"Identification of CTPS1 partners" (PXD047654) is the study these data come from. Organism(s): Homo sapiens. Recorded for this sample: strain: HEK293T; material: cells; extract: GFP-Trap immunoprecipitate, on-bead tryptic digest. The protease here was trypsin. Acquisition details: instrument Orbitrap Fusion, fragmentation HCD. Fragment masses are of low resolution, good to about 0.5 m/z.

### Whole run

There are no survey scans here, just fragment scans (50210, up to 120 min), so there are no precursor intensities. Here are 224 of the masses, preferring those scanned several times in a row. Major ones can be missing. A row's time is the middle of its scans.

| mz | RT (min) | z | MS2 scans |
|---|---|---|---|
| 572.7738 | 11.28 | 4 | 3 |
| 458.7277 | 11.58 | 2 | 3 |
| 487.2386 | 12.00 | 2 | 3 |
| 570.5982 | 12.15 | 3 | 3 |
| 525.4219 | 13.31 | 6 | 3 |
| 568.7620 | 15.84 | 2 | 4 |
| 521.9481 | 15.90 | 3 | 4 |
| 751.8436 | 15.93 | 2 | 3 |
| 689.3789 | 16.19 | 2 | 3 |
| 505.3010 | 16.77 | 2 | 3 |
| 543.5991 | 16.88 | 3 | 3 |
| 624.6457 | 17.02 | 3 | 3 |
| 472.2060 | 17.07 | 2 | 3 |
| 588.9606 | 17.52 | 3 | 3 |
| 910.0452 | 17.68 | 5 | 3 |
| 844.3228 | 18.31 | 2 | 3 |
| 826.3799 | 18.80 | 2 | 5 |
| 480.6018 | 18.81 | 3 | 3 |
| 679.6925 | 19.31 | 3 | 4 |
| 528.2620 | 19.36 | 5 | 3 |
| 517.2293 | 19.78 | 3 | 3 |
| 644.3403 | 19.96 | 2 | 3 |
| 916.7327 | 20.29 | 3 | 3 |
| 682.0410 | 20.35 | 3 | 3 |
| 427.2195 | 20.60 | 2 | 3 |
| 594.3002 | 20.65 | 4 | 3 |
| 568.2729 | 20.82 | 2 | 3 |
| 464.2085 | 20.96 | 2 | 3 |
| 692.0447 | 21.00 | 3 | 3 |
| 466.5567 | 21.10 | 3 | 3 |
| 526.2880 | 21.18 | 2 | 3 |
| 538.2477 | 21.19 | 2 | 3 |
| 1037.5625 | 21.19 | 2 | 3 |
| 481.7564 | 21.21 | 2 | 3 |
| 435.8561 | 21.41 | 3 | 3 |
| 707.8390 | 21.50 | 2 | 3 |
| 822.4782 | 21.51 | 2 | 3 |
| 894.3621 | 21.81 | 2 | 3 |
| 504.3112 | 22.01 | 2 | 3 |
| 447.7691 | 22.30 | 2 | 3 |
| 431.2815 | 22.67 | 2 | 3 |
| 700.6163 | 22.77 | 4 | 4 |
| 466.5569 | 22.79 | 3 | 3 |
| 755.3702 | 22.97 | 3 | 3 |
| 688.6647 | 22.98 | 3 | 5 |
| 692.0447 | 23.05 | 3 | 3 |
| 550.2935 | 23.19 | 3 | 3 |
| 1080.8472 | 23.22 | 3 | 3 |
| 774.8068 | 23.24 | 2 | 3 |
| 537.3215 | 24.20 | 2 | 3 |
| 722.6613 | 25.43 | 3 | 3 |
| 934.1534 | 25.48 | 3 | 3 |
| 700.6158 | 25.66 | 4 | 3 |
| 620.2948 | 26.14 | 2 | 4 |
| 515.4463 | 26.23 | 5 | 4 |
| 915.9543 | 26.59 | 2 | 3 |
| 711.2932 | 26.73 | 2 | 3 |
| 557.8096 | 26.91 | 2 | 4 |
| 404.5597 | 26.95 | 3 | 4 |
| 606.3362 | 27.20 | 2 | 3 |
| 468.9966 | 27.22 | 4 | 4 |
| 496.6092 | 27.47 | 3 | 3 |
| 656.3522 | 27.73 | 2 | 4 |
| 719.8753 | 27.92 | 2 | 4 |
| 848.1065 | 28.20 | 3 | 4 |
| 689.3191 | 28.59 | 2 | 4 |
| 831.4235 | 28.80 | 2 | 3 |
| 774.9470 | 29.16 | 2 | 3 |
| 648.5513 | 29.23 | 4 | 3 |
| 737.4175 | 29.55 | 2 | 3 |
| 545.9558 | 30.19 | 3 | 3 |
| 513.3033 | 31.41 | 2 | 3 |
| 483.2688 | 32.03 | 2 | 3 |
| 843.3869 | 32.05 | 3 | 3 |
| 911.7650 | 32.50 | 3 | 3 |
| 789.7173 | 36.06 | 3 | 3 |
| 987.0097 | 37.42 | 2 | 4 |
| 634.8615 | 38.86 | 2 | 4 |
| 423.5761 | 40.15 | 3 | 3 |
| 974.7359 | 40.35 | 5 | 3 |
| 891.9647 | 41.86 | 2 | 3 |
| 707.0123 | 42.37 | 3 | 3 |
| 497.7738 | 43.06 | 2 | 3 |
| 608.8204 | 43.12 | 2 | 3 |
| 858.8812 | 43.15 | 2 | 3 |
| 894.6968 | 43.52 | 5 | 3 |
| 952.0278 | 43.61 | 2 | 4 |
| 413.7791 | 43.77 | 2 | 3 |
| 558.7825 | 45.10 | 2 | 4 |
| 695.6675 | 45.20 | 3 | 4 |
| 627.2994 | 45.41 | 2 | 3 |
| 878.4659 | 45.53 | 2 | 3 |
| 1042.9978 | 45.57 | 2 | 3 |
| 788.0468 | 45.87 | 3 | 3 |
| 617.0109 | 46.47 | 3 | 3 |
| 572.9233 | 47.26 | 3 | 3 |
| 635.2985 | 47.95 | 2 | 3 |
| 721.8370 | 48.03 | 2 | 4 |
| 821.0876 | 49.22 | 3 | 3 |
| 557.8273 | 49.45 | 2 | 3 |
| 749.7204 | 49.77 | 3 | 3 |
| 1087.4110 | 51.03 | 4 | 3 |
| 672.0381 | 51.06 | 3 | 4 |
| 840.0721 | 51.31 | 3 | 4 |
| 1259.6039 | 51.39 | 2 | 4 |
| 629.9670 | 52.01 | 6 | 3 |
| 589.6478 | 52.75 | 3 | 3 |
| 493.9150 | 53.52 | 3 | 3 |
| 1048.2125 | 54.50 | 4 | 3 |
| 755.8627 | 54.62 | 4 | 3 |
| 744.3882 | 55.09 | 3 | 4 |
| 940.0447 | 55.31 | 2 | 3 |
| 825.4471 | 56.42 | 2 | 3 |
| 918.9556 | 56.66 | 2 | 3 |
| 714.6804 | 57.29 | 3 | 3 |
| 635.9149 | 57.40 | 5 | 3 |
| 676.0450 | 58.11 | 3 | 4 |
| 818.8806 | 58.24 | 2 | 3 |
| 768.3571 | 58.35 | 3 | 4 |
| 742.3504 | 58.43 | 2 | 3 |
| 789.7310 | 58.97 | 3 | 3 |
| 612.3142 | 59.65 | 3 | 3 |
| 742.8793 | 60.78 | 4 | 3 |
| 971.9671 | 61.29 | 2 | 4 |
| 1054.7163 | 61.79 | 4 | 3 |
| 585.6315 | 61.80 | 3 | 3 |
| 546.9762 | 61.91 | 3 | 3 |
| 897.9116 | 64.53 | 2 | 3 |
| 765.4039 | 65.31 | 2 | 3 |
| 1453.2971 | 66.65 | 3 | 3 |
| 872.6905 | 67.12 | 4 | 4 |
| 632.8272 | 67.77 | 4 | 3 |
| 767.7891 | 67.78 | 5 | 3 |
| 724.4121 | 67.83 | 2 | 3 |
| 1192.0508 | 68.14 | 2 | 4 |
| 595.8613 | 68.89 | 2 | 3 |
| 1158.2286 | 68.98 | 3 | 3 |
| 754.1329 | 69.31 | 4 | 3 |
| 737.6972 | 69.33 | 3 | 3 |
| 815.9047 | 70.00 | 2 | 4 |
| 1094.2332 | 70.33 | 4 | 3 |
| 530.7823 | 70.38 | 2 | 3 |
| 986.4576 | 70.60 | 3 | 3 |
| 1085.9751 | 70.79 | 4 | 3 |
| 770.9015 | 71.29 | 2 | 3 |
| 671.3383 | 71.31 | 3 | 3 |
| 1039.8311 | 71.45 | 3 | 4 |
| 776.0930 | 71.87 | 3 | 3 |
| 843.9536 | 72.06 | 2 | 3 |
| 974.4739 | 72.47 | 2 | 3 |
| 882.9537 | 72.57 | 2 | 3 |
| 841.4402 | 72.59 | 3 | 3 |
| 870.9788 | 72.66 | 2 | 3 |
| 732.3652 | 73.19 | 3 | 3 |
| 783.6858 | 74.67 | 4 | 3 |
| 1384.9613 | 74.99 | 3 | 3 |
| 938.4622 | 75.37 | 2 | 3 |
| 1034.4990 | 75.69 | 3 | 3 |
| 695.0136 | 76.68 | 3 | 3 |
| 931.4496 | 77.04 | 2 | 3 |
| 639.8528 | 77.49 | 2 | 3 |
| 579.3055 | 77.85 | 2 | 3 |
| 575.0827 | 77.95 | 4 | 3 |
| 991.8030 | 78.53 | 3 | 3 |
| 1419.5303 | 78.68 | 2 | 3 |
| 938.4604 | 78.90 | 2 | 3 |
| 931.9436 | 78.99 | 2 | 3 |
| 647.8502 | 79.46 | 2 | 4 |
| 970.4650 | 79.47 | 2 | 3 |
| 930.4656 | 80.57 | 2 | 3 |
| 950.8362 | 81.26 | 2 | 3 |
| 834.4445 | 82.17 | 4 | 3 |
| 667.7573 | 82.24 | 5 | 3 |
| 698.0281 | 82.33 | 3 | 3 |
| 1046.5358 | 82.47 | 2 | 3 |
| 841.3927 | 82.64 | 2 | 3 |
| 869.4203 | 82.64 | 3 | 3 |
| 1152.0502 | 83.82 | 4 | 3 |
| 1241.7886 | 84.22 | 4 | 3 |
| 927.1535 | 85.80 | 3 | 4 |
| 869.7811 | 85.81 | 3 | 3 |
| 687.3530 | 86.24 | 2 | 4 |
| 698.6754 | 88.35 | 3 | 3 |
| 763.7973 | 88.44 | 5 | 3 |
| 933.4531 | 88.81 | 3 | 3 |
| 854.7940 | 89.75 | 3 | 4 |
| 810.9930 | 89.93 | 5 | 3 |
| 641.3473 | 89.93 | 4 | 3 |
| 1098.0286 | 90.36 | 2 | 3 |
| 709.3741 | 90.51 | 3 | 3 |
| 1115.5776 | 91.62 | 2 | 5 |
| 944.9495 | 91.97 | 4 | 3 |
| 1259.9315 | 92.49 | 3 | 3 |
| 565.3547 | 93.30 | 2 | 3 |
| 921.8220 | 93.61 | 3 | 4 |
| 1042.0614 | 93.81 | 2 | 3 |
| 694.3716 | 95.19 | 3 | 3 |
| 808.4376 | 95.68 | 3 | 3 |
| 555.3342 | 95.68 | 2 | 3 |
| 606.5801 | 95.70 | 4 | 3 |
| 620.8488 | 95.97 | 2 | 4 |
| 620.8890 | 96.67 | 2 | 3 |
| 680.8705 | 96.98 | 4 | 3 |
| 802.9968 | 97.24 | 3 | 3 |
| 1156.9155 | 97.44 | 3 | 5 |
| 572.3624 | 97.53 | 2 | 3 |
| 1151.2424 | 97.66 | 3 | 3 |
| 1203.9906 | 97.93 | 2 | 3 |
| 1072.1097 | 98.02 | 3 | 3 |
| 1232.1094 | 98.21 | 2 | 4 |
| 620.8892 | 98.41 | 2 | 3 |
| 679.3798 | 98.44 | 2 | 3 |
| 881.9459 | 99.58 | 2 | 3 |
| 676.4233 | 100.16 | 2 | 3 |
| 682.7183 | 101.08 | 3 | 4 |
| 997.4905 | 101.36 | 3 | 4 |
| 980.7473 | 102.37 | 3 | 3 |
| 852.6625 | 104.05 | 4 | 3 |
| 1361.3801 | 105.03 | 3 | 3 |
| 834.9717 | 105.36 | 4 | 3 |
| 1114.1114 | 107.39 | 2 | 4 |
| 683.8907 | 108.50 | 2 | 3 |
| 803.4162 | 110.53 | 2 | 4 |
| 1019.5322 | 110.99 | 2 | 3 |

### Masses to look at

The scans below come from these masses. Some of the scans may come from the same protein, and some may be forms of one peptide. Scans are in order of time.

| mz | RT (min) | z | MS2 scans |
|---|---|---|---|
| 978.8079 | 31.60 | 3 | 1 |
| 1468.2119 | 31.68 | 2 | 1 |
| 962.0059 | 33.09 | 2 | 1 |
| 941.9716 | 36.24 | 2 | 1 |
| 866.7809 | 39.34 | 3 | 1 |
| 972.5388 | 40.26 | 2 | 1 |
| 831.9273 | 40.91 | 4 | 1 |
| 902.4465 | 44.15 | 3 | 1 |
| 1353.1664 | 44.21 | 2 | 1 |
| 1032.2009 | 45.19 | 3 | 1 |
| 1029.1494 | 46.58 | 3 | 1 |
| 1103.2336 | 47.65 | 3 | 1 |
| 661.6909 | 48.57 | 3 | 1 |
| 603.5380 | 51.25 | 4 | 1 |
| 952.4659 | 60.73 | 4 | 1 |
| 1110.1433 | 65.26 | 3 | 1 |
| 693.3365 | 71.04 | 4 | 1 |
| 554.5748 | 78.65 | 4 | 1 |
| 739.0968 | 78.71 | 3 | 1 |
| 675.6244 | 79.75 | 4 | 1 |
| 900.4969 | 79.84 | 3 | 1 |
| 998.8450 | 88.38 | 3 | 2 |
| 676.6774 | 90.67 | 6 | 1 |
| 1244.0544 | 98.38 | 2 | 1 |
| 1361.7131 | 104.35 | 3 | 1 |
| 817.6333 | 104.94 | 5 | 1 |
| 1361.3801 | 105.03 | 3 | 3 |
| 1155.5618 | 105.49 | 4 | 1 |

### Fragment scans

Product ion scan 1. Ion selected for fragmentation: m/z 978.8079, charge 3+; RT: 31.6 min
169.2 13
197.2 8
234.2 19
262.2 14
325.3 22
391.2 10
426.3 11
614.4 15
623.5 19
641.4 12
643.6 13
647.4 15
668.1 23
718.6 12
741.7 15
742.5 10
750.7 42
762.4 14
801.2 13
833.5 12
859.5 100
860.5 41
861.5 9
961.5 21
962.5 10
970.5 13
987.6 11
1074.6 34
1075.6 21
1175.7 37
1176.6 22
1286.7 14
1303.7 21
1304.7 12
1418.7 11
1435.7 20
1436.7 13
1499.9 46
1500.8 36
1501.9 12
Top candidate: NFENKEAQSSQATPVQTSQPDSSNIVK (secure, 99%)
Source protein: 5'-3' exoribonuclease 1 (XRN1, Q8IZH2)
Assignments: {"234.2": "a2", "262.2": "b2", "391.2": "b3", "647.4": "y6", "668.1": "b12++", "718.6": "b13++", "741.7": "y14-H2O++", "750.7": "y14++", "762.4": "b6 or y7", "801.2": "y15++", "833.5": "b7", "859.5": "y8", "860.5": "y8 iso1", "961.5": "b8", "962.5": "b8 iso1", "970.5": "y9-NH3", "987.6": "y9 or y19++", "1074.6": "y10", "1075.6": "y10 iso1", "1175.7": "y11", "1176.6": "y11 iso1", "1286.7": "y12-NH3", "1303.7": "y12", "1304.7": "y12 iso1", "1435.7": "b13", "1436.7": "b13 iso1", "1499.9": "y14", "1500.8": "y14 iso1"}

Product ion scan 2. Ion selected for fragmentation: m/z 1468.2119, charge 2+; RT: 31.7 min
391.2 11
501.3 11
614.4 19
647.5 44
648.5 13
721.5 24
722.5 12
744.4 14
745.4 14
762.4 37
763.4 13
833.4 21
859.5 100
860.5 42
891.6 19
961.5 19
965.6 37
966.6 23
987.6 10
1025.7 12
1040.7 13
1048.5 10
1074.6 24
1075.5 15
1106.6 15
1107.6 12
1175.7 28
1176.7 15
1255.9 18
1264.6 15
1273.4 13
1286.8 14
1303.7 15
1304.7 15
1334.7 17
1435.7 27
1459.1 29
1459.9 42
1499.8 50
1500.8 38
Top candidate: NFENKEAQSSQATPVQTSQPDSSNIVK selected as M+1 (secure, 99%)
Source protein: 5'-3' exoribonuclease 1 (XRN1, Q8IZH2)
Assignments: {"391.2": "b3", "647.5": "y6", "648.5": "y6 iso1", "744.4": "b6-H2O or y7-H2O", "762.4": "y7 or b6", "833.4": "b7", "859.5": "y8", "860.5": "y8 iso1", "891.6": "y17-H2O++", "961.5": "b8", "965.6": "b18-H2O++", "987.6": "y9", "1048.5": "b9", "1074.6": "y10", "1075.5": "y10 iso1", "1175.7": "y11", "1176.7": "y11 iso1", "1286.8": "y12-NH3", "1303.7": "y12", "1304.7": "y12 iso1", "1334.7": "b12", "1435.7": "b13", "1499.8": "y14", "1500.8": "y14 iso1"}

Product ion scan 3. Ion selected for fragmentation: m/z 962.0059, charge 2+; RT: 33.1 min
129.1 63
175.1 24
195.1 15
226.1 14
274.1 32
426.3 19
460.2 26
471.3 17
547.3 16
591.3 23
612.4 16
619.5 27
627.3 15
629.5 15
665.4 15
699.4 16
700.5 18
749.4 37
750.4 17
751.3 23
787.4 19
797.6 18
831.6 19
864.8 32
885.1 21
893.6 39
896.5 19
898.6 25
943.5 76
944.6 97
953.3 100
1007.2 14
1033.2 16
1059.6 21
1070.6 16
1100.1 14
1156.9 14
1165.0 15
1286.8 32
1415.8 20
Top candidate: HGANKENLELNGSILSAR (probable, 90%)
Source protein: a variant or close relative of Protein regulator of cytokinesis 1 (PRC1, O43663)
Assignments: {"175.1": "y1", "195.1": "b2", "619.5": "b6-H2O", "699.4": "y13-H2O++", "751.3": "b7", "864.8": "y16++", "893.6": "y17++", "953.3": "prec-H2O++", "1059.6": "y10", "1286.8": "y12", "1415.8": "y13"}

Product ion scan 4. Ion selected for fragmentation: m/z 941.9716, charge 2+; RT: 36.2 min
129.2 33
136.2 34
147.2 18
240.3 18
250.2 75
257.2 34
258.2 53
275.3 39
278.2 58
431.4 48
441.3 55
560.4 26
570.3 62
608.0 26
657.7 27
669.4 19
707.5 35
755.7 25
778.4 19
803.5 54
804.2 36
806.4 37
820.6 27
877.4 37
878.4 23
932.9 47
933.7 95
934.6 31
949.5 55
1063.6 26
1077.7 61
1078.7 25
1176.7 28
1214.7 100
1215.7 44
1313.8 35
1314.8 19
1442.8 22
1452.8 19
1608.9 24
Top candidate: NYYEVHKELFEGVQK (secure, 99%)
Source protein: Protein regulator of cytokinesis 1 (PRC1, O43663)
Assignments: {"129.2": "y1-H2O", "136.2": "imm. Y", "147.2": "y1", "250.2": "a2", "257.2": "y2-H2O", "258.2": "y2-NH3", "275.3": "y2", "278.2": "b2", "431.4": "y4", "441.3": "b3", "560.4": "y5", "570.3": "b4", "608.0": "y10++", "657.7": "y11++", "669.4": "b5", "707.5": "y6", "755.7": "b12++", "778.4": "a6", "803.5": "y13++", "806.4": "b6", "820.6": "y7", "932.9": "prec-H2O++", "949.5": "y8", "1063.6": "b8", "1077.7": "y9", "1078.7": "y9 iso1", "1176.7": "b9", "1214.7": "y10", "1215.7": "y10 iso1", "1313.8": "y11", "1314.8": "y11 iso1", "1442.8": "y12", "1452.8": "b11", "1608.9": "b13"}

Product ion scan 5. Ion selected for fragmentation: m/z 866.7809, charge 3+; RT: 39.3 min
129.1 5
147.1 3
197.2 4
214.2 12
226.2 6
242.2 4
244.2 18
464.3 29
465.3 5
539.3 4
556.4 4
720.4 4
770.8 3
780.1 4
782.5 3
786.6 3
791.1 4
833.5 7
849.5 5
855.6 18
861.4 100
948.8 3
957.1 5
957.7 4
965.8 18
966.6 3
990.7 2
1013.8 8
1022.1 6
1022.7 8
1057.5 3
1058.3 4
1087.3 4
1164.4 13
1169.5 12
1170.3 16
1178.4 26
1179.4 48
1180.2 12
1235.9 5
Top candidate: QIANEIPVSSNRRDEYGLPSQPK (probable, 90%)
Source protein: 5'-3' exoribonuclease 1 (XRN1, Q8IZH2)
Assignments: {"129.1": "y1-H2O", "147.1": "y1", "214.2": "a2", "226.2": "y2-H2O", "242.2": "b2", "244.2": "y2", "786.6": "y21+++", "791.1": "b14++", "855.6": "b15++", "965.8": "y17++ or b17++", "1169.5": "b21-H2O++ or b21-NH3++", "1170.3": "y21-H2O++", "1178.4": "b21++", "1179.4": "y21++", "1235.9": "y22++"}

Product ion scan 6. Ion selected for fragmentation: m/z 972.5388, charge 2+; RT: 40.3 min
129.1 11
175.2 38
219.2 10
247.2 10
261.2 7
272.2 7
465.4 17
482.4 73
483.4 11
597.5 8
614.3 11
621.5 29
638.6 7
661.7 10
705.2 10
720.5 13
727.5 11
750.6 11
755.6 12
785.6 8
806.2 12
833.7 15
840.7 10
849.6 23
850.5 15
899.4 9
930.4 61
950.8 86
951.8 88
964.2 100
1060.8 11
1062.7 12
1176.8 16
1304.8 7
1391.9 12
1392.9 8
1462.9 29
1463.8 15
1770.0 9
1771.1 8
Top candidate: FVSTTSQNTQLVRPPIR (secure, 99%)
Source protein: Cytoskeleton-associated protein 2 (CKAP2, Q8WWK9)
Assignments: {"175.2": "y1", "219.2": "a2", "247.2": "b2", "465.4": "y4-NH3", "482.4": "y4", "483.4": "y4 iso1", "597.5": "y10++", "621.5": "y5-NH3", "638.6": "y5", "661.7": "y11++", "705.2": "y12++", "720.5": "y6-NH3", "755.6": "y13++", "806.2": "y14++", "833.7": "y7-NH3", "840.7": "y15-H2O++", "849.6": "y15++", "899.4": "y16++", "1062.7": "y9-NH3", "1176.8": "y10-NH3", "1304.8": "y11-NH3", "1391.9": "y12-NH3", "1392.9": "y12-NH3 iso1", "1462.9": "b13", "1463.8": "b13 iso1", "1770.0": "b16", "1771.1": "b16 iso1"}

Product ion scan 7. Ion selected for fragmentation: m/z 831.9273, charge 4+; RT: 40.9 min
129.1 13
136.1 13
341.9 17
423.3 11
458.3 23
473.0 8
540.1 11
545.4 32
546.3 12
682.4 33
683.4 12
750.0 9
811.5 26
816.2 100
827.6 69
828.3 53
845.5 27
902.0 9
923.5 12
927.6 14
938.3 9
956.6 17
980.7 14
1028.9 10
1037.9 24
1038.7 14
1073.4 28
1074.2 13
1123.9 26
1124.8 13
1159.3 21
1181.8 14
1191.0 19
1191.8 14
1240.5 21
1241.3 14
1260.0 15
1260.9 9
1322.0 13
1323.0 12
Top candidate: KLNTTTM[Oxidation]SNATANSSIRPIFGGTVYHSPVSR selected as M+1 (favoured, 80%); or KLNTTTM[Oxidation]SNATAN[Deamidated]SSIRPIFGGTVYHSPVSR (outside chance, 10%)
The extra dalton could be deamidation or an isotope peak.
Source protein: Protein regulator of cytokinesis 1 (PRC1, O43663)
Assignments (best match): {"136.1": "imm. Y", "341.9": "y6++", "423.3": "y7++", "458.3": "y4", "473.0": "y8++", "540.1": "b10++", "545.4": "y5", "546.3": "y5 iso1", "682.4": "y6", "683.4": "y6 iso1", "811.5": "y23+++", "827.6": "prec-H2O++++", "845.5": "y7", "927.6": "y8-NH3 or b26+++", "956.6": "y27+++ or b27+++", "980.7": "y18++", "1037.9": "y19++", "1073.4": "y20++", "1123.9": "y21++", "1159.3": "y22++", "1181.8": "b23-H2O++", "1191.0": "b23++", "1240.5": "b24++", "1260.0": "y24++", "1322.0": "b25++"}

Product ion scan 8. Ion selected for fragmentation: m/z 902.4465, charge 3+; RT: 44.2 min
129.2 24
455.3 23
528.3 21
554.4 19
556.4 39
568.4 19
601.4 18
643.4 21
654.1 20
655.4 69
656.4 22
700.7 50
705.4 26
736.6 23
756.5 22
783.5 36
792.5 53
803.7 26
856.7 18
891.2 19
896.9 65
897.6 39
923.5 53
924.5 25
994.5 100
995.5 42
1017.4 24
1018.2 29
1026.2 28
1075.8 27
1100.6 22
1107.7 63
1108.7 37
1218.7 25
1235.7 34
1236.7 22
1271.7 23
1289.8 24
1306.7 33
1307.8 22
Top candidate: KENALVQMADGNQAQLAMSHLNGHK (secure, 99%)
Source protein: Polypyrimidine tract-binding protein 1 (PTBP1, P26599)
Assignments: {"129.2": "y1-H2O", "455.3": "y4", "528.3": "a5", "554.4": "y10++", "556.4": "b5", "568.4": "y5", "654.1": "y12++", "655.4": "b6", "656.4": "b6 iso1", "700.7": "b13++", "705.4": "y6", "783.5": "b7", "792.5": "y7", "803.7": "y15++", "856.7": "b16++", "923.5": "y8", "924.5": "y8 iso1", "994.5": "y9", "995.5": "y9 iso1", "1026.2": "y19++", "1075.8": "y20++", "1100.6": "b10", "1107.7": "y10", "1108.7": "y10 iso1", "1218.7": "y11-NH3", "1235.7": "y11", "1236.7": "y11 iso1", "1271.7": "b12", "1306.7": "y12", "1307.8": "y12 iso1"}

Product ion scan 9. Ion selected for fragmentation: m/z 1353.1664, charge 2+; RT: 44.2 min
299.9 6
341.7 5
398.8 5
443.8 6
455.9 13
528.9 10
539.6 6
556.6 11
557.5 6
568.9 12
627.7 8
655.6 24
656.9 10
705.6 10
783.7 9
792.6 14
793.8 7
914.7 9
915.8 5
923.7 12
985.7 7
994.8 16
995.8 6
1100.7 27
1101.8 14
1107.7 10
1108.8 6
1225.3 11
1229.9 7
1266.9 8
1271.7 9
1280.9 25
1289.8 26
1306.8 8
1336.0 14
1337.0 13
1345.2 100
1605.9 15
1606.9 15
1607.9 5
The same neutral mass as scan 8, in a different charge state and at about the same time. Recurring here: that scan's b10, b12, y6, y7, y8, y9, y10 and y12.
Top candidate: KENALVQMADGNQAQLAMSHLNGHK (secure, 99%)
Source protein: Polypyrimidine tract-binding protein 1 (PTBP1, P26599)
Assignments: {"539.6": "b5-NH3", "556.6": "b5", "627.7": "a6 or b12-H2O++", "655.6": "b6", "705.6": "y6", "783.7": "b7", "792.6": "y7", "793.8": "y7 iso1", "914.7": "b8", "915.8": "b8 iso1", "923.7": "y8", "985.7": "b9", "994.8": "y9", "995.8": "y9 iso1", "1100.7": "b10", "1101.8": "b10 iso1", "1107.7": "y10", "1108.8": "y10 iso1", "1271.7": "b12", "1306.8": "y12", "1605.9": "y15", "1606.9": "y15 iso1"}

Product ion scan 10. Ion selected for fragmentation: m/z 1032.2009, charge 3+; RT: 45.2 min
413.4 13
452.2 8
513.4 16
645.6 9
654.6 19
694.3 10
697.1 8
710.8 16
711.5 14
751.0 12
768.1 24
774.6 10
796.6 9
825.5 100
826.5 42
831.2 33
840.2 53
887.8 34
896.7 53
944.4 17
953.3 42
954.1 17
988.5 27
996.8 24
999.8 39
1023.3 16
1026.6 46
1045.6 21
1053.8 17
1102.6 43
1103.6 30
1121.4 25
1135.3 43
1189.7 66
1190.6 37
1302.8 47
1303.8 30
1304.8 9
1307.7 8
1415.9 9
Top candidate: TGRHGANKENLELNGSILSGGYPGSAPLQR selected as M+1 (probable, 90%)
Source protein: Protein regulator of cytokinesis 1 (PRC1, O43663)
Assignments: {"413.4": "y8++", "452.2": "b4", "513.4": "y4", "654.6": "b12++", "694.3": "b7", "710.8": "b13++", "768.1": "b14++", "796.6": "b15++", "825.5": "y8", "826.5": "y8 iso1", "831.2": "b16-H2O++", "840.2": "b16++", "896.7": "b17++", "953.3": "b18++", "988.5": "y9", "996.8": "b19++", "1045.6": "y10", "1053.8": "b21++", "1102.6": "y11", "1103.6": "y11 iso1", "1135.3": "b22++", "1189.7": "y12", "1190.6": "y12 iso1", "1302.8": "y13", "1303.8": "y13 iso1", "1307.7": "b12", "1415.9": "y14"}

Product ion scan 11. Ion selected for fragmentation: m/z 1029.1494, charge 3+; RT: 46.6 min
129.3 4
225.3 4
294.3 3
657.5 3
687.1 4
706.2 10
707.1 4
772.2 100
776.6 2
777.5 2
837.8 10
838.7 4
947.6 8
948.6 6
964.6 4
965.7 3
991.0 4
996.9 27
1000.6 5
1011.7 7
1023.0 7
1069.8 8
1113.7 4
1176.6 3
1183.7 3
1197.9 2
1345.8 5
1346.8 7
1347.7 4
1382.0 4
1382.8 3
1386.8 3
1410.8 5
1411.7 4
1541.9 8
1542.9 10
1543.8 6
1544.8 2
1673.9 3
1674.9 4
Top candidate: RQQEVETELKMWDPHNDPNAQGDAFK selected as M+2 (probable, 90%)
Source protein: U1 small nuclear ribonucleoprotein 70 kDa (SNRNP70, P08621)
Assignments: {"294.3": "y2", "657.5": "y12++", "687.1": "b11++", "706.2": "y13++", "772.2": "y20+++", "837.8": "b13++", "947.6": "y9", "948.6": "y9 iso1", "1000.6": "b8", "1011.7": "b16++", "1113.7": "b9", "1176.6": "y11", "1386.8": "b24-H2O++", "1410.8": "y13", "1411.7": "y13 iso1", "1541.9": "b12-NH3", "1673.9": "b13", "1674.9": "b13 iso1"}

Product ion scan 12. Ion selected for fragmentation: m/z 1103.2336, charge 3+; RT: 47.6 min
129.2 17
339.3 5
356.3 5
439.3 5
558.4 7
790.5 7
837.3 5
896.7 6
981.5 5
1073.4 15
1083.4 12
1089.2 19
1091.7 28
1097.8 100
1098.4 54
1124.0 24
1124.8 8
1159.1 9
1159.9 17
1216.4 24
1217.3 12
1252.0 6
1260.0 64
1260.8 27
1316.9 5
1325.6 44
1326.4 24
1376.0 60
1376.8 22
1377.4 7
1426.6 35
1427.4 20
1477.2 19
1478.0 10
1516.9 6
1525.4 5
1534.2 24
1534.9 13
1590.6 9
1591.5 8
Top candidate: KLNTTTMSNATANSSIRPIFGGTVYHSPVSR (probable, 90%)
Source protein: Protein regulator of cytokinesis 1 (PRC1, O43663)
Assignments: {"339.3": "b3-NH3", "356.3": "b3", "558.4": "b5", "790.5": "b7", "837.3": "y15++", "896.7": "b17++", "1073.4": "y20++", "1124.0": "y21++", "1159.1": "y22++", "1216.4": "y23++", "1260.0": "y24++", "1325.6": "y25++", "1376.0": "y26++", "1426.6": "y27++", "1477.2": "y28++", "1516.9": "y14", "1534.2": "y29++", "1590.6": "y30++"}

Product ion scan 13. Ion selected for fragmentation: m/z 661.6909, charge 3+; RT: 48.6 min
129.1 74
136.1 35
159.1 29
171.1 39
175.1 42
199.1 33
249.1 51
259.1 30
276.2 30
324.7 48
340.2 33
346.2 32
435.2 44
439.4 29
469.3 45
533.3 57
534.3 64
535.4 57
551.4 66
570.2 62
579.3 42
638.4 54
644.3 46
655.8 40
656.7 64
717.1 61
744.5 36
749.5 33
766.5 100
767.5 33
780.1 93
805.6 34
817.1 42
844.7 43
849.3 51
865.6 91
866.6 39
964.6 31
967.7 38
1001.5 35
Top candidate: QHSVVPLEEVVQEYKAK (probable, 90%)
Source protein: E3 ubiquitin-protein ligase TRIM41 (TRIM41, Q8WV44)
Assignments: {"129.1": "y1-H2O", "136.1": "imm. Y", "276.2": "b5++", "324.7": "b6++", "346.2": "y3", "551.4": "b5", "638.4": "y5", "655.8": "prec-H2O+++", "717.1": "y12++", "766.5": "y6", "767.5": "y6 iso1", "865.6": "y7", "866.6": "y7 iso1", "964.6": "y8"}

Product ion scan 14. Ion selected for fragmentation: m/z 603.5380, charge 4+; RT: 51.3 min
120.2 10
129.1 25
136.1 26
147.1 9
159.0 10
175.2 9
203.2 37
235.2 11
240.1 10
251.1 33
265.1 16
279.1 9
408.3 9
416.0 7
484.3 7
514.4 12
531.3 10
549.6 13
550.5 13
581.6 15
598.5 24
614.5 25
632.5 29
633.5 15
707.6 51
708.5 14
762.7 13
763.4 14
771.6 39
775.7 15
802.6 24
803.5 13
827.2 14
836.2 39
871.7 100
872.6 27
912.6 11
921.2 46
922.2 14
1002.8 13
Top candidate: FMEYVAEQWEMHRLEKER (secure, 99%)
Source protein: Protein regulator of cytokinesis 1 (PRC1, O43663)
Assignments: {"136.1": "imm. Y", "159.0": "imm. W", "175.2": "y1", "251.1": "a2", "279.1": "b2", "408.3": "b3", "416.0": "y6++", "484.3": "y7++", "581.6": "y13+++", "614.5": "y9++ or y14+++", "707.6": "y10++", "771.6": "y11++", "836.2": "y12++", "871.7": "y13++", "921.2": "y14++", "1002.8": "y15++"}

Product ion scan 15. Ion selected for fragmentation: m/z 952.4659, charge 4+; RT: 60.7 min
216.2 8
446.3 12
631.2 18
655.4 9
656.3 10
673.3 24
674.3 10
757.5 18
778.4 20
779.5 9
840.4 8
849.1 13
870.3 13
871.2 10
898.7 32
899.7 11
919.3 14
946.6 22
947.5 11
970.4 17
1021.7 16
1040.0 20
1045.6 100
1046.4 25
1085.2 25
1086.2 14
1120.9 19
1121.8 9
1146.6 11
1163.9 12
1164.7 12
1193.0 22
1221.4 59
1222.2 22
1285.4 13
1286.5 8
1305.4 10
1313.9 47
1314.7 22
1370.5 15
Top candidate: SQASGNQPPSILGQGGSAQNMGPRPGAPSQGLFGQPSSR selected as M+1 (outside chance, 30%); or SQASGNQPPSILGQGGSAQN[Deamidated]MGPRPGAPSQGLFGQPSSR (outside chance, 25%); or SQASGNQPPSILGQGGSAQNMGPRPGAPSQ[Deamidated]GLFGQPSSR (outside chance, 20%)
Source protein: Nuclear receptor coactivator 5 (NCOA5, Q9HCD5), if the peptide is right
Assignments (best match): {"216.2": "b2", "446.3": "y4", "631.2": "y6", "656.3": "b7-NH3", "673.3": "b7", "674.3": "b7 iso1", "778.4": "y7", "779.5": "y7 iso1", "870.3": "y17++ or y27-H2O+++", "898.7": "y18++", "1045.6": "y32+++", "1085.2": "y21++", "1120.9": "y22++", "1146.6": "y11-NH3", "1193.0": "y24++", "1221.4": "y25++", "1285.4": "y26++", "1313.9": "y27++", "1314.7": "y13-NH3", "1370.5": "y28++ or y14-H2O"}

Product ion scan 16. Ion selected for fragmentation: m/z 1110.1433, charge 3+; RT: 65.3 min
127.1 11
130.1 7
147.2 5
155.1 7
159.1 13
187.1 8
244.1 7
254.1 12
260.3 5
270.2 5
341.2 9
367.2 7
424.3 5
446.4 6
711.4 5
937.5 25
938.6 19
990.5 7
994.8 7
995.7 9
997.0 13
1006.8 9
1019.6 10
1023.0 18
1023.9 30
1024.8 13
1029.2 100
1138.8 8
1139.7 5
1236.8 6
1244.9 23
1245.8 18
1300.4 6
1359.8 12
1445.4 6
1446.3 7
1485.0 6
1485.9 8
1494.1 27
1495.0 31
Top candidate: DAGPPGDTQPDCHAPTASWTSQDTAGCSQWLK (probable, 90%)
Source protein: TATA box-binding protein-associated factor RNA polymerase I subunit C (TAF1C, Q15572)
Assignments: {"130.1": "y1-NH3", "147.2": "y1", "159.1": "imm. W", "187.1": "b2", "244.1": "b3", "260.3": "y2", "341.2": "b4", "446.4": "y3", "711.4": "b8", "997.0": "y28+++", "1019.6": "y19++", "1029.2": "y29+++", "1359.8": "y25++", "1446.3": "y27++", "1485.9": "y28-H2O++", "1495.0": "y28++"}

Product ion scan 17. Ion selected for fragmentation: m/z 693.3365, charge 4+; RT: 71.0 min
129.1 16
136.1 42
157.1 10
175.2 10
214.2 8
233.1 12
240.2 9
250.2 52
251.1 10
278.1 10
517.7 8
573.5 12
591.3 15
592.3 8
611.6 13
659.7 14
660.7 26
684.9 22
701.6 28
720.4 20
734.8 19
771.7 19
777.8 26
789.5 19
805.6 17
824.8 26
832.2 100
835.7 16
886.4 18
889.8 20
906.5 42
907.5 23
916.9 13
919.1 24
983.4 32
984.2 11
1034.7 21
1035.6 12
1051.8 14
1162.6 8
Compared with scan 4, this peptide measures about 887.39 Da heavier. Shared peaks include that scan's b2. Shifted by that mass, divided by the ion's charge: that scan's y1 to 1034.7 (y7 here), y2 to 1162.6 (y8 here), y10++ to 1051.8 (y16++ here).
Top candidate: NYYEVHKELFEGVQKWEETWR (secure, 99%)
Source protein: Protein regulator of cytokinesis 1 (PRC1, O43663)
Assignments: {"136.1": "imm. Y", "157.1": "y1-H2O", "175.2": "y1", "250.2": "a2", "278.1": "b2", "591.3": "y4", "659.7": "y10++", "701.6": "y16+++", "720.4": "y5", "734.8": "y17+++", "777.8": "y18+++", "832.2": "y19+++", "886.4": "y20+++", "906.5": "y6", "907.5": "y6 iso1", "919.1": "y14++", "983.4": "y15++", "1034.7": "y7", "1035.6": "y7 iso1", "1051.8": "y16++", "1162.6": "y8"}

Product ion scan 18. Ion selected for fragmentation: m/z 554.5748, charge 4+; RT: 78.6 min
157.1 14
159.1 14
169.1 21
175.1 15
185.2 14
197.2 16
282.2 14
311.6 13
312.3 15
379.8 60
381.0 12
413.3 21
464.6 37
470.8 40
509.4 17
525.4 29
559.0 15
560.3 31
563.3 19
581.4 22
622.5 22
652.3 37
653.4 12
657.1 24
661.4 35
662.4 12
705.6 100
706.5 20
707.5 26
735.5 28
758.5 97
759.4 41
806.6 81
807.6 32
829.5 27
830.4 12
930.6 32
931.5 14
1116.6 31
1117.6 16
Top candidate: ALLKVPLAPPVWTAPTFTHR (secure, 99%)
Source protein: TATA box-binding protein-associated factor RNA polymerase I subunit C (TAF1C, Q15572)
Assignments: {"157.1": "a2 or y1-H2O", "159.1": "imm. W", "175.1": "y1", "185.2": "b2", "312.3": "y2", "379.8": "y6++", "413.3": "y3", "470.8": "y12+++", "525.4": "b5", "560.3": "y4", "622.5": "b6", "657.1": "y11++", "661.4": "y5", "662.4": "y5 iso1", "705.6": "y12++", "707.5": "a7", "735.5": "b7", "758.5": "y6", "759.4": "y6 iso1", "806.6": "b8", "807.6": "b8 iso1", "829.5": "y7", "830.4": "y7 iso1", "930.6": "y8", "931.5": "y8 iso1", "1116.6": "y9", "1117.6": "y9 iso1"}

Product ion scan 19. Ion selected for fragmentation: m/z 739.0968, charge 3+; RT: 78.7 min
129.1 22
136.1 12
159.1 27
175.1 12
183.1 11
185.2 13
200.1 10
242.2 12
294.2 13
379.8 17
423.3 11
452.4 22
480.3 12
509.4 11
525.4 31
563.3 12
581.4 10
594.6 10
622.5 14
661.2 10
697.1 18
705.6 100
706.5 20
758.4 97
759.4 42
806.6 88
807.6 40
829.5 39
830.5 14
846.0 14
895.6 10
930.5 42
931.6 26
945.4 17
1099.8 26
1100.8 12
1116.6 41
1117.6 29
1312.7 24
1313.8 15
The same neutral mass as scan 18, in a different charge state and at about the same time. Shared peaks include that scan's b8, y1, y6, y6++, y7, y8, y9 and y12++.
Top candidate: ALLKVPLAPPVWTAPTFTHR (secure, 99%)
Source protein: TATA box-binding protein-associated factor RNA polymerase I subunit C (TAF1C, Q15572)
Assignments: {"159.1": "imm. W", "175.1": "y1", "185.2": "b2", "294.2": "y2-H2O", "379.8": "y6++", "452.4": "b9++", "525.4": "b5", "622.5": "b6", "705.6": "y12++", "758.4": "y6", "759.4": "y6 iso1", "806.6": "b8", "807.6": "b8 iso1", "829.5": "y7", "830.5": "y7 iso1", "846.0": "y15++", "895.6": "y16++", "930.5": "y8", "931.6": "y8 iso1", "1099.8": "b11", "1100.8": "b11 iso1", "1116.6": "y9", "1117.6": "y9 iso1", "1312.7": "y11", "1313.8": "y11 iso1"}

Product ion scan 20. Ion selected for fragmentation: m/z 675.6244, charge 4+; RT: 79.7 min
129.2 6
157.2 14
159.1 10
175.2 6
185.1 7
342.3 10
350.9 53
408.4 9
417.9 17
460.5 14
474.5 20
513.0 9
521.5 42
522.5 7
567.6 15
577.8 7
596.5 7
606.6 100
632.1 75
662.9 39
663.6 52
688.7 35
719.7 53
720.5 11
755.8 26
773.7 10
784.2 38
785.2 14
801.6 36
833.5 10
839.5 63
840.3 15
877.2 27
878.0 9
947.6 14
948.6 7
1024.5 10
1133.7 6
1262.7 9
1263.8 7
Top candidate: ALNHLREIWELIGIPEDQRLQR (secure, 99%)
Source protein: Protein regulator of cytokinesis 1 (PRC1, O43663)
Assignments: {"157.2": "a2 or y1-H2O", "159.1": "imm. W", "175.2": "y1", "185.1": "b2", "350.9": "y5++", "408.4": "y6++", "417.9": "b7++", "474.5": "b8++", "521.5": "y8++", "567.6": "b9++", "577.8": "y9++", "606.6": "y10++", "632.1": "b10++", "662.9": "y11++", "688.7": "b11++", "719.7": "y12++", "755.8": "y18+++", "773.7": "b13++", "784.2": "y13++", "801.6": "y19+++", "839.5": "y20+++", "877.2": "y14++", "947.6": "b8", "948.6": "b8 iso1", "1024.5": "y8-NH3", "1133.7": "b9", "1262.7": "b10", "1263.8": "b10 iso1"}

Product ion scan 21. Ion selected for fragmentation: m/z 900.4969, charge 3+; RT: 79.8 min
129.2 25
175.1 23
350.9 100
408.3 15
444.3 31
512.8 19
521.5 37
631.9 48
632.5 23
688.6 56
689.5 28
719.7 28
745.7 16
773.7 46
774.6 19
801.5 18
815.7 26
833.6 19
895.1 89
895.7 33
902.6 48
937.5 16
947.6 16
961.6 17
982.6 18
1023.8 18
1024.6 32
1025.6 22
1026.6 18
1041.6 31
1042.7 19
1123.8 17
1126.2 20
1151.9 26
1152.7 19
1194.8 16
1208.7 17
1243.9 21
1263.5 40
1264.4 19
Same neutral mass as scan 20, in a different charge state and at about the same time. Shared peaks include that scan's b8, b10++, b11++, b13++, y1, y5++, y12++ and y19+++.
Top candidate: ALNHLREIWELIGIPEDQRLQR (probable, 90%)
Source protein: Protein regulator of cytokinesis 1 (PRC1, O43663)
Assignments: {"175.1": "y1", "350.9": "y5++", "408.3": "y6++ or a4", "521.5": "y8++ or a5", "631.9": "b10++", "688.6": "b11++", "719.7": "y12++", "773.7": "b13++", "801.5": "y19+++", "815.7": "y6", "947.6": "b8", "1024.6": "y8-NH3", "1025.6": "y8-NH3 iso1", "1041.6": "y8", "1042.7": "y8 iso1", "1123.8": "y18-H2O++", "1194.8": "y10-NH3", "1263.5": "b21++"}

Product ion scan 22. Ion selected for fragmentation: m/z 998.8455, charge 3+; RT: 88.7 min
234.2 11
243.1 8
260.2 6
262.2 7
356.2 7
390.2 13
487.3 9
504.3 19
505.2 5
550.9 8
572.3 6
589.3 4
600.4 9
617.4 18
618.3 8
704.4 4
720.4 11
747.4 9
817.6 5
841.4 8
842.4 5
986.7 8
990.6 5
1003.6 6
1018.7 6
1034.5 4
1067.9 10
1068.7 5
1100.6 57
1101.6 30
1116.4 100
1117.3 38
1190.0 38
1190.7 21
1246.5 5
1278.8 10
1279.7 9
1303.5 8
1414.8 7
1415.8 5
Top candidate: NFQNIFPPSATLHLSNIPPSVSEEDLK (secure, 99%)
Source protein: Polypyrimidine tract-binding protein 1 (PTBP1, P26599)
Assignments: {"234.2": "a2", "243.1": "y2-NH3", "260.2": "y2", "262.2": "b2", "390.2": "b3", "487.3": "b4-NH3 or y4-NH3", "504.3": "b4 or y4", "550.9": "y10++", "589.3": "a5", "600.4": "b5-NH3 or b11-H2O++", "617.4": "b5", "618.3": "b5 iso1", "720.4": "y6", "747.4": "b6-NH3", "1003.6": "y9", "1067.9": "y20++", "1100.6": "y10", "1101.6": "y10 iso1", "1116.4": "y21++", "1190.0": "y22++", "1303.5": "y24++", "1414.8": "y13"}

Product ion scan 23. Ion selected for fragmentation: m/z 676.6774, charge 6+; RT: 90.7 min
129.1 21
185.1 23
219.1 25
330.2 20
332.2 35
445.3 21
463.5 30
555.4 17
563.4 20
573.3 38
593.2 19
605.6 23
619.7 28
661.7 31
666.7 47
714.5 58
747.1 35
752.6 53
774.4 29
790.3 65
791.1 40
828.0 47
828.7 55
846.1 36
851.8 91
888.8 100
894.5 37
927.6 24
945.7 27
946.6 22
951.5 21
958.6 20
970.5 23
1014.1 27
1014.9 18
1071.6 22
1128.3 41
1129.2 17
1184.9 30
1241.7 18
Top candidate: M[Oxidation]ALIQMGSVEEAVQALIDLHNHDLGENHHLRVSFSK (probable, 90%)
Source protein: Polypyrimidine tract-binding protein 1 (PTBP1, P26599)
Assignments: {"129.1": "y1-H2O", "219.1": "b2", "332.2": "b3", "445.3": "b4", "555.4": "b5-H2O", "573.3": "b5", "714.5": "y18+++", "752.6": "y19+++ or b14++", "790.3": "y20+++", "828.0": "y21+++", "851.8": "y22+++", "888.8": "y15++", "894.5": "y23+++", "927.6": "y24+++", "945.7": "y16++", "958.6": "b18++", "1014.1": "y17++", "1128.3": "y19++", "1184.9": "y20++"}

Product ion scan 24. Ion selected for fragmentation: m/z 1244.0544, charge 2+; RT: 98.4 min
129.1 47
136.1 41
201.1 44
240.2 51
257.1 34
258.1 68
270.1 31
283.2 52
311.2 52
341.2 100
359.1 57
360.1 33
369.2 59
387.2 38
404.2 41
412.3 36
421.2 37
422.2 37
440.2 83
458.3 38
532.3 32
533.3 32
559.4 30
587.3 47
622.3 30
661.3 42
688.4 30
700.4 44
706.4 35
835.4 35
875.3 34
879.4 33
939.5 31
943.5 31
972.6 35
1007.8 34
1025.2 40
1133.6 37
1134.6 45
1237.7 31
Top candidate: AEGTVFTEEDFQKFQQEYFGS (secure, 99%)
Source protein: Active regulator of SIRT1 (RPS19BP1, Q86WX3)
Assignments: {"136.1": "imm. Y", "201.1": "b2", "240.2": "b3-H2O", "258.1": "b3", "341.2": "b4-H2O", "359.1": "b4", "440.2": "b5-H2O", "458.3": "b5", "587.3": "b6-H2O", "622.3": "y10-H2O++", "688.4": "b7-H2O", "706.4": "b7", "835.4": "b8", "879.4": "b15++", "1133.6": "y9"}

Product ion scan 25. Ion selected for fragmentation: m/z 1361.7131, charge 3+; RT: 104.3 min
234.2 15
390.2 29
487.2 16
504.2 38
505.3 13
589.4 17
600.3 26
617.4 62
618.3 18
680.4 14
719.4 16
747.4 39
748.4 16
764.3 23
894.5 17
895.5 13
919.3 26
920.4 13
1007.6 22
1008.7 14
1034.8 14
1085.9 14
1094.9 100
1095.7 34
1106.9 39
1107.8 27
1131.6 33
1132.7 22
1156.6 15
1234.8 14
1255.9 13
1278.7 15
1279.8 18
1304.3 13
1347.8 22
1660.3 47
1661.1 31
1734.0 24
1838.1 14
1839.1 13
Top candidate: NFQNIFPPSATLHLSNIPPSVSEEDLKVLFSSNGGVVK selected as M+1 (uncertain, 55%); or NFQNIFPPSATLHLSN[Deamidated]IPPSVSEEDLKVLFSSNGGVVK (outside chance, 15%); or NFQNIFPPSATLHLSNIPPSVSEEDLKVLFSSN[Deamidated]GGVVK (outside chance, 10%)
Source protein: Polypyrimidine tract-binding protein 1 (PTBP1, P26599), if the peptide is right
Assignments (best match): {"234.2": "a2", "390.2": "b3", "487.2": "b4-NH3", "504.2": "b4", "505.3": "b4 iso1", "589.4": "a5", "600.3": "b5-NH3", "617.4": "b5", "618.3": "b5 iso1", "747.4": "y8", "748.4": "y8 iso1", "764.3": "b6", "894.5": "y9", "1007.6": "y10", "1008.7": "y10 iso1", "1094.9": "y21++", "1234.8": "y12", "1279.8": "b36+++", "1347.8": "y13", "1660.3": "y32++", "1838.1": "y35-H2O++"}

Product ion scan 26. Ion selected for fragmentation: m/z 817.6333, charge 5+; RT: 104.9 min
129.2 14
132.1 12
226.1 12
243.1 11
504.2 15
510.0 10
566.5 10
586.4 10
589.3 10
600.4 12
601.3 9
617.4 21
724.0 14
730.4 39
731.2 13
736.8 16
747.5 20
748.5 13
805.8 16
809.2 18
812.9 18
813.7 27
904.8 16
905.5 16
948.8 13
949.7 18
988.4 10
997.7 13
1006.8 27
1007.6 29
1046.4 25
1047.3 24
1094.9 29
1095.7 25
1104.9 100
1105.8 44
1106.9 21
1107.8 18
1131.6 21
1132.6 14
Top candidate: NFQNIFPPSATLHLSNIPPSVSEEDLKVLFSSNGGVVK selected as M+2 (probable, 85%)
Source protein: Polypyrimidine tract-binding protein 1 (PTBP1, P26599)
Assignments: {"129.2": "y1-H2O", "504.2": "b4", "617.4": "b5", "730.4": "y21+++ or y8-NH3", "747.5": "y8", "813.7": "prec-H2O^5", "904.8": "y17++", "997.7": "y19++", "1007.6": "y10", "1046.4": "y20++", "1094.9": "y21++"}

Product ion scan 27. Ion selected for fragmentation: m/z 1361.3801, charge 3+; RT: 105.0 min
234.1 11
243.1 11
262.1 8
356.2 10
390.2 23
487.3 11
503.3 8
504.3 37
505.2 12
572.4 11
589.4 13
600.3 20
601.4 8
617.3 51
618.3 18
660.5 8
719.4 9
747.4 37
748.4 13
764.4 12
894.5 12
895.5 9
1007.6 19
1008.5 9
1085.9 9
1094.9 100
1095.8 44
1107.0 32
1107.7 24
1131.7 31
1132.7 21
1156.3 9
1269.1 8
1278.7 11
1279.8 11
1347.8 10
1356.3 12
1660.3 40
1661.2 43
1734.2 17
Against scan 22, this peptide measures about 1087.60 Da heavier. Shared peaks include scan 22's b2, b3 and b5. Moved by the same mass, divided by the ion's charge: that scan's y2 to 1347.8 (y13 here), y10++ to 1094.9 (y21++ here), y21++ to 1660.3 (y32++ here).
Top candidate: NFQNIFPPSATLHLSNIPPSVSEEDLKVLFSSNGGVVK (probable, 90%)
Source protein: Polypyrimidine tract-binding protein 1 (PTBP1, P26599)
Assignments: {"234.1": "a2", "262.1": "b2", "390.2": "b3", "487.3": "b4-NH3", "504.3": "b4", "505.2": "b4 iso1", "589.4": "a5", "600.3": "b5-NH3", "601.4": "b5-NH3 iso1", "617.3": "b5", "618.3": "b5 iso1", "660.5": "y7", "747.4": "y8", "748.4": "y8 iso1", "764.4": "b6", "894.5": "y9", "895.5": "y9 iso1", "1007.6": "y10", "1008.5": "y10 iso1", "1094.9": "y21++", "1107.0": "y32+++", "1156.3": "y33+++", "1279.8": "b36+++", "1347.8": "y13", "1660.3": "y32++"}

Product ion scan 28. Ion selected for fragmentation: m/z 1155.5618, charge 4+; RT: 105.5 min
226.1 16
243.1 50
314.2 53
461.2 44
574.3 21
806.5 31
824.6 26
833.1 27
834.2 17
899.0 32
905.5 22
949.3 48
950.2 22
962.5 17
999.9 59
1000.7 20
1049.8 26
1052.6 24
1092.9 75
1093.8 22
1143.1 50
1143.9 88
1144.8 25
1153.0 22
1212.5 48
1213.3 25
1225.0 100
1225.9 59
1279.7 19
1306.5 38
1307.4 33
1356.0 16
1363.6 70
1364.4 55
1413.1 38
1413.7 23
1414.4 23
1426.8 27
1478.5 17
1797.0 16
Top candidate: NQAFIEMNTEEAANTMVNYYTSVTPVLRGQPIYIQFSNHK (probable, 90%)
Source protein: Polypyrimidine tract-binding protein 1 (PTBP1, P26599)
Assignments: {"226.1": "b2-NH3", "243.1": "b2", "314.2": "b3", "461.2": "b4", "574.3": "b5", "833.1": "b15++", "949.3": "y16++", "999.9": "y17++", "1092.9": "y19++", "1143.1": "y20++", "1225.0": "y21++ or y32+++", "1279.7": "a11", "1306.5": "y22++ or y34+++", "1363.6": "y23++", "1413.1": "y24++", "1413.7": "y12-H2O", "1478.5": "y25++"}

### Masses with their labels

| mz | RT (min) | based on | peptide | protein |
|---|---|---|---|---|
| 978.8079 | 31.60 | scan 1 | NFENKEAQSSQATPVQTSQPDSSNIVK | XRN1 |
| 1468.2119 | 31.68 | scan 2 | NFENKEAQSSQATPVQTSQPDSSNIVK selected as M+1 | XRN1 |
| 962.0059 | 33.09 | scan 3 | HGANKENLELNGSILSAR | a variant or close relative of PRC1 |
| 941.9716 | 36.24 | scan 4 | NYYEVHKELFEGVQK | PRC1 |
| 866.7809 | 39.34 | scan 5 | QIANEIPVSSNRRDEYGLPSQPK | XRN1 |
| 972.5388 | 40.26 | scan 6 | FVSTTSQNTQLVRPPIR | CKAP2 |
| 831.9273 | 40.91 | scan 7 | KLNTTTM[Oxidation]SNATANSSIRPIFGGTVYHSPVSR selected as M+1 (uncertain) | PRC1 |
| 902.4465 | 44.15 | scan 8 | KENALVQMADGNQAQLAMSHLNGHK | PTBP1 |
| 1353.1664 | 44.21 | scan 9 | KENALVQMADGNQAQLAMSHLNGHK | PTBP1 |
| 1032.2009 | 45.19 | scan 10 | TGRHGANKENLELNGSILSGGYPGSAPLQR selected as M+1 | PRC1 |
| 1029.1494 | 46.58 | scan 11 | RQQEVETELKMWDPHNDPNAQGDAFK selected as M+2 | SNRNP70 |
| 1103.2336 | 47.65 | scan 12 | KLNTTTMSNATANSSIRPIFGGTVYHSPVSR | PRC1 |
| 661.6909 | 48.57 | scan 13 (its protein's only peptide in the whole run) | QHSVVPLEEVVQEYKAK | TRIM41 (rests on one peptide) |
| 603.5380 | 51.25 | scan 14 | FMEYVAEQWEMHRLEKER | PRC1 |
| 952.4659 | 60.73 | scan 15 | SQASGNQPPSILGQGGSAQNMGPRPGAPSQGLFGQPSSR selected as M+1 (only a guess) | NCOA5, if the peptide is right |
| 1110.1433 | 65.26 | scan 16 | DAGPPGDTQPDCHAPTASWTSQDTAGCSQWLK | TAF1C |
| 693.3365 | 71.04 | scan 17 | NYYEVHKELFEGVQKWEETWR | PRC1 |
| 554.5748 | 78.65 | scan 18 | ALLKVPLAPPVWTAPTFTHR | TAF1C |
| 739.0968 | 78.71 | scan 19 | ALLKVPLAPPVWTAPTFTHR | TAF1C |
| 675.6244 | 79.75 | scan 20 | ALNHLREIWELIGIPEDQRLQR | PRC1 |
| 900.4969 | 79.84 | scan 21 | ALNHLREIWELIGIPEDQRLQR | PRC1 |
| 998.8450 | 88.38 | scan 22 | NFQNIFPPSATLHLSNIPPSVSEEDLK | PTBP1 |
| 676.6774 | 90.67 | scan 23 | M[Oxidation]ALIQMGSVEEAVQALIDLHNHDLGENHHLRVSFSK | PTBP1 |
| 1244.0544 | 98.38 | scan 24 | AEGTVFTEEDFQKFQQEYFGS | RPS19BP1 |
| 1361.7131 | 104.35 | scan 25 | NFQNIFPPSATLHLSNIPPSVSEEDLKVLFSSNGGVVK selected as M+1 (uncertain) | PTBP1, if the peptide is right |
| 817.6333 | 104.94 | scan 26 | NFQNIFPPSATLHLSNIPPSVSEEDLKVLFSSNGGVVK selected as M+2 | PTBP1 |
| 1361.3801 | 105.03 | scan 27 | NFQNIFPPSATLHLSNIPPSVSEEDLKVLFSSNGGVVK | PTBP1 |
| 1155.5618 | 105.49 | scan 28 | NQAFIEMNTEEAANTMVNYYTSVTPVLRGQPIYIQFSNHK | PTBP1 |

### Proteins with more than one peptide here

- Scans 1, 2 and 5: 2 peptides of 5'-3' exoribonuclease 1 (XRN1, Q8IZH2). These scans cover residues 1379-1401 and 1617-1643 of its 1706 residues.
- Scans 3, 4, 7, 10, 12, 14, 17, 20 and 21: 7 peptides of Protein regulator of cytokinesis 1 (PRC1, O43663) or of its close relatives.
- Scans 8, 9, 22, 23, 26, 27 and 28: 5 peptides of Polypyrimidine tract-binding protein 1 (PTBP1, P26599). These scans cover residues 95-134, 400-424, 471-508 and 519-554 of its 557 residues. Scan 25 may belong here too.
- Scans 16, 18 and 19: 2 peptides of TATA box-binding protein-associated factor RNA polymerase I subunit C (TAF1C, Q15572). These scans cover residues 610-661 of its 869 residues.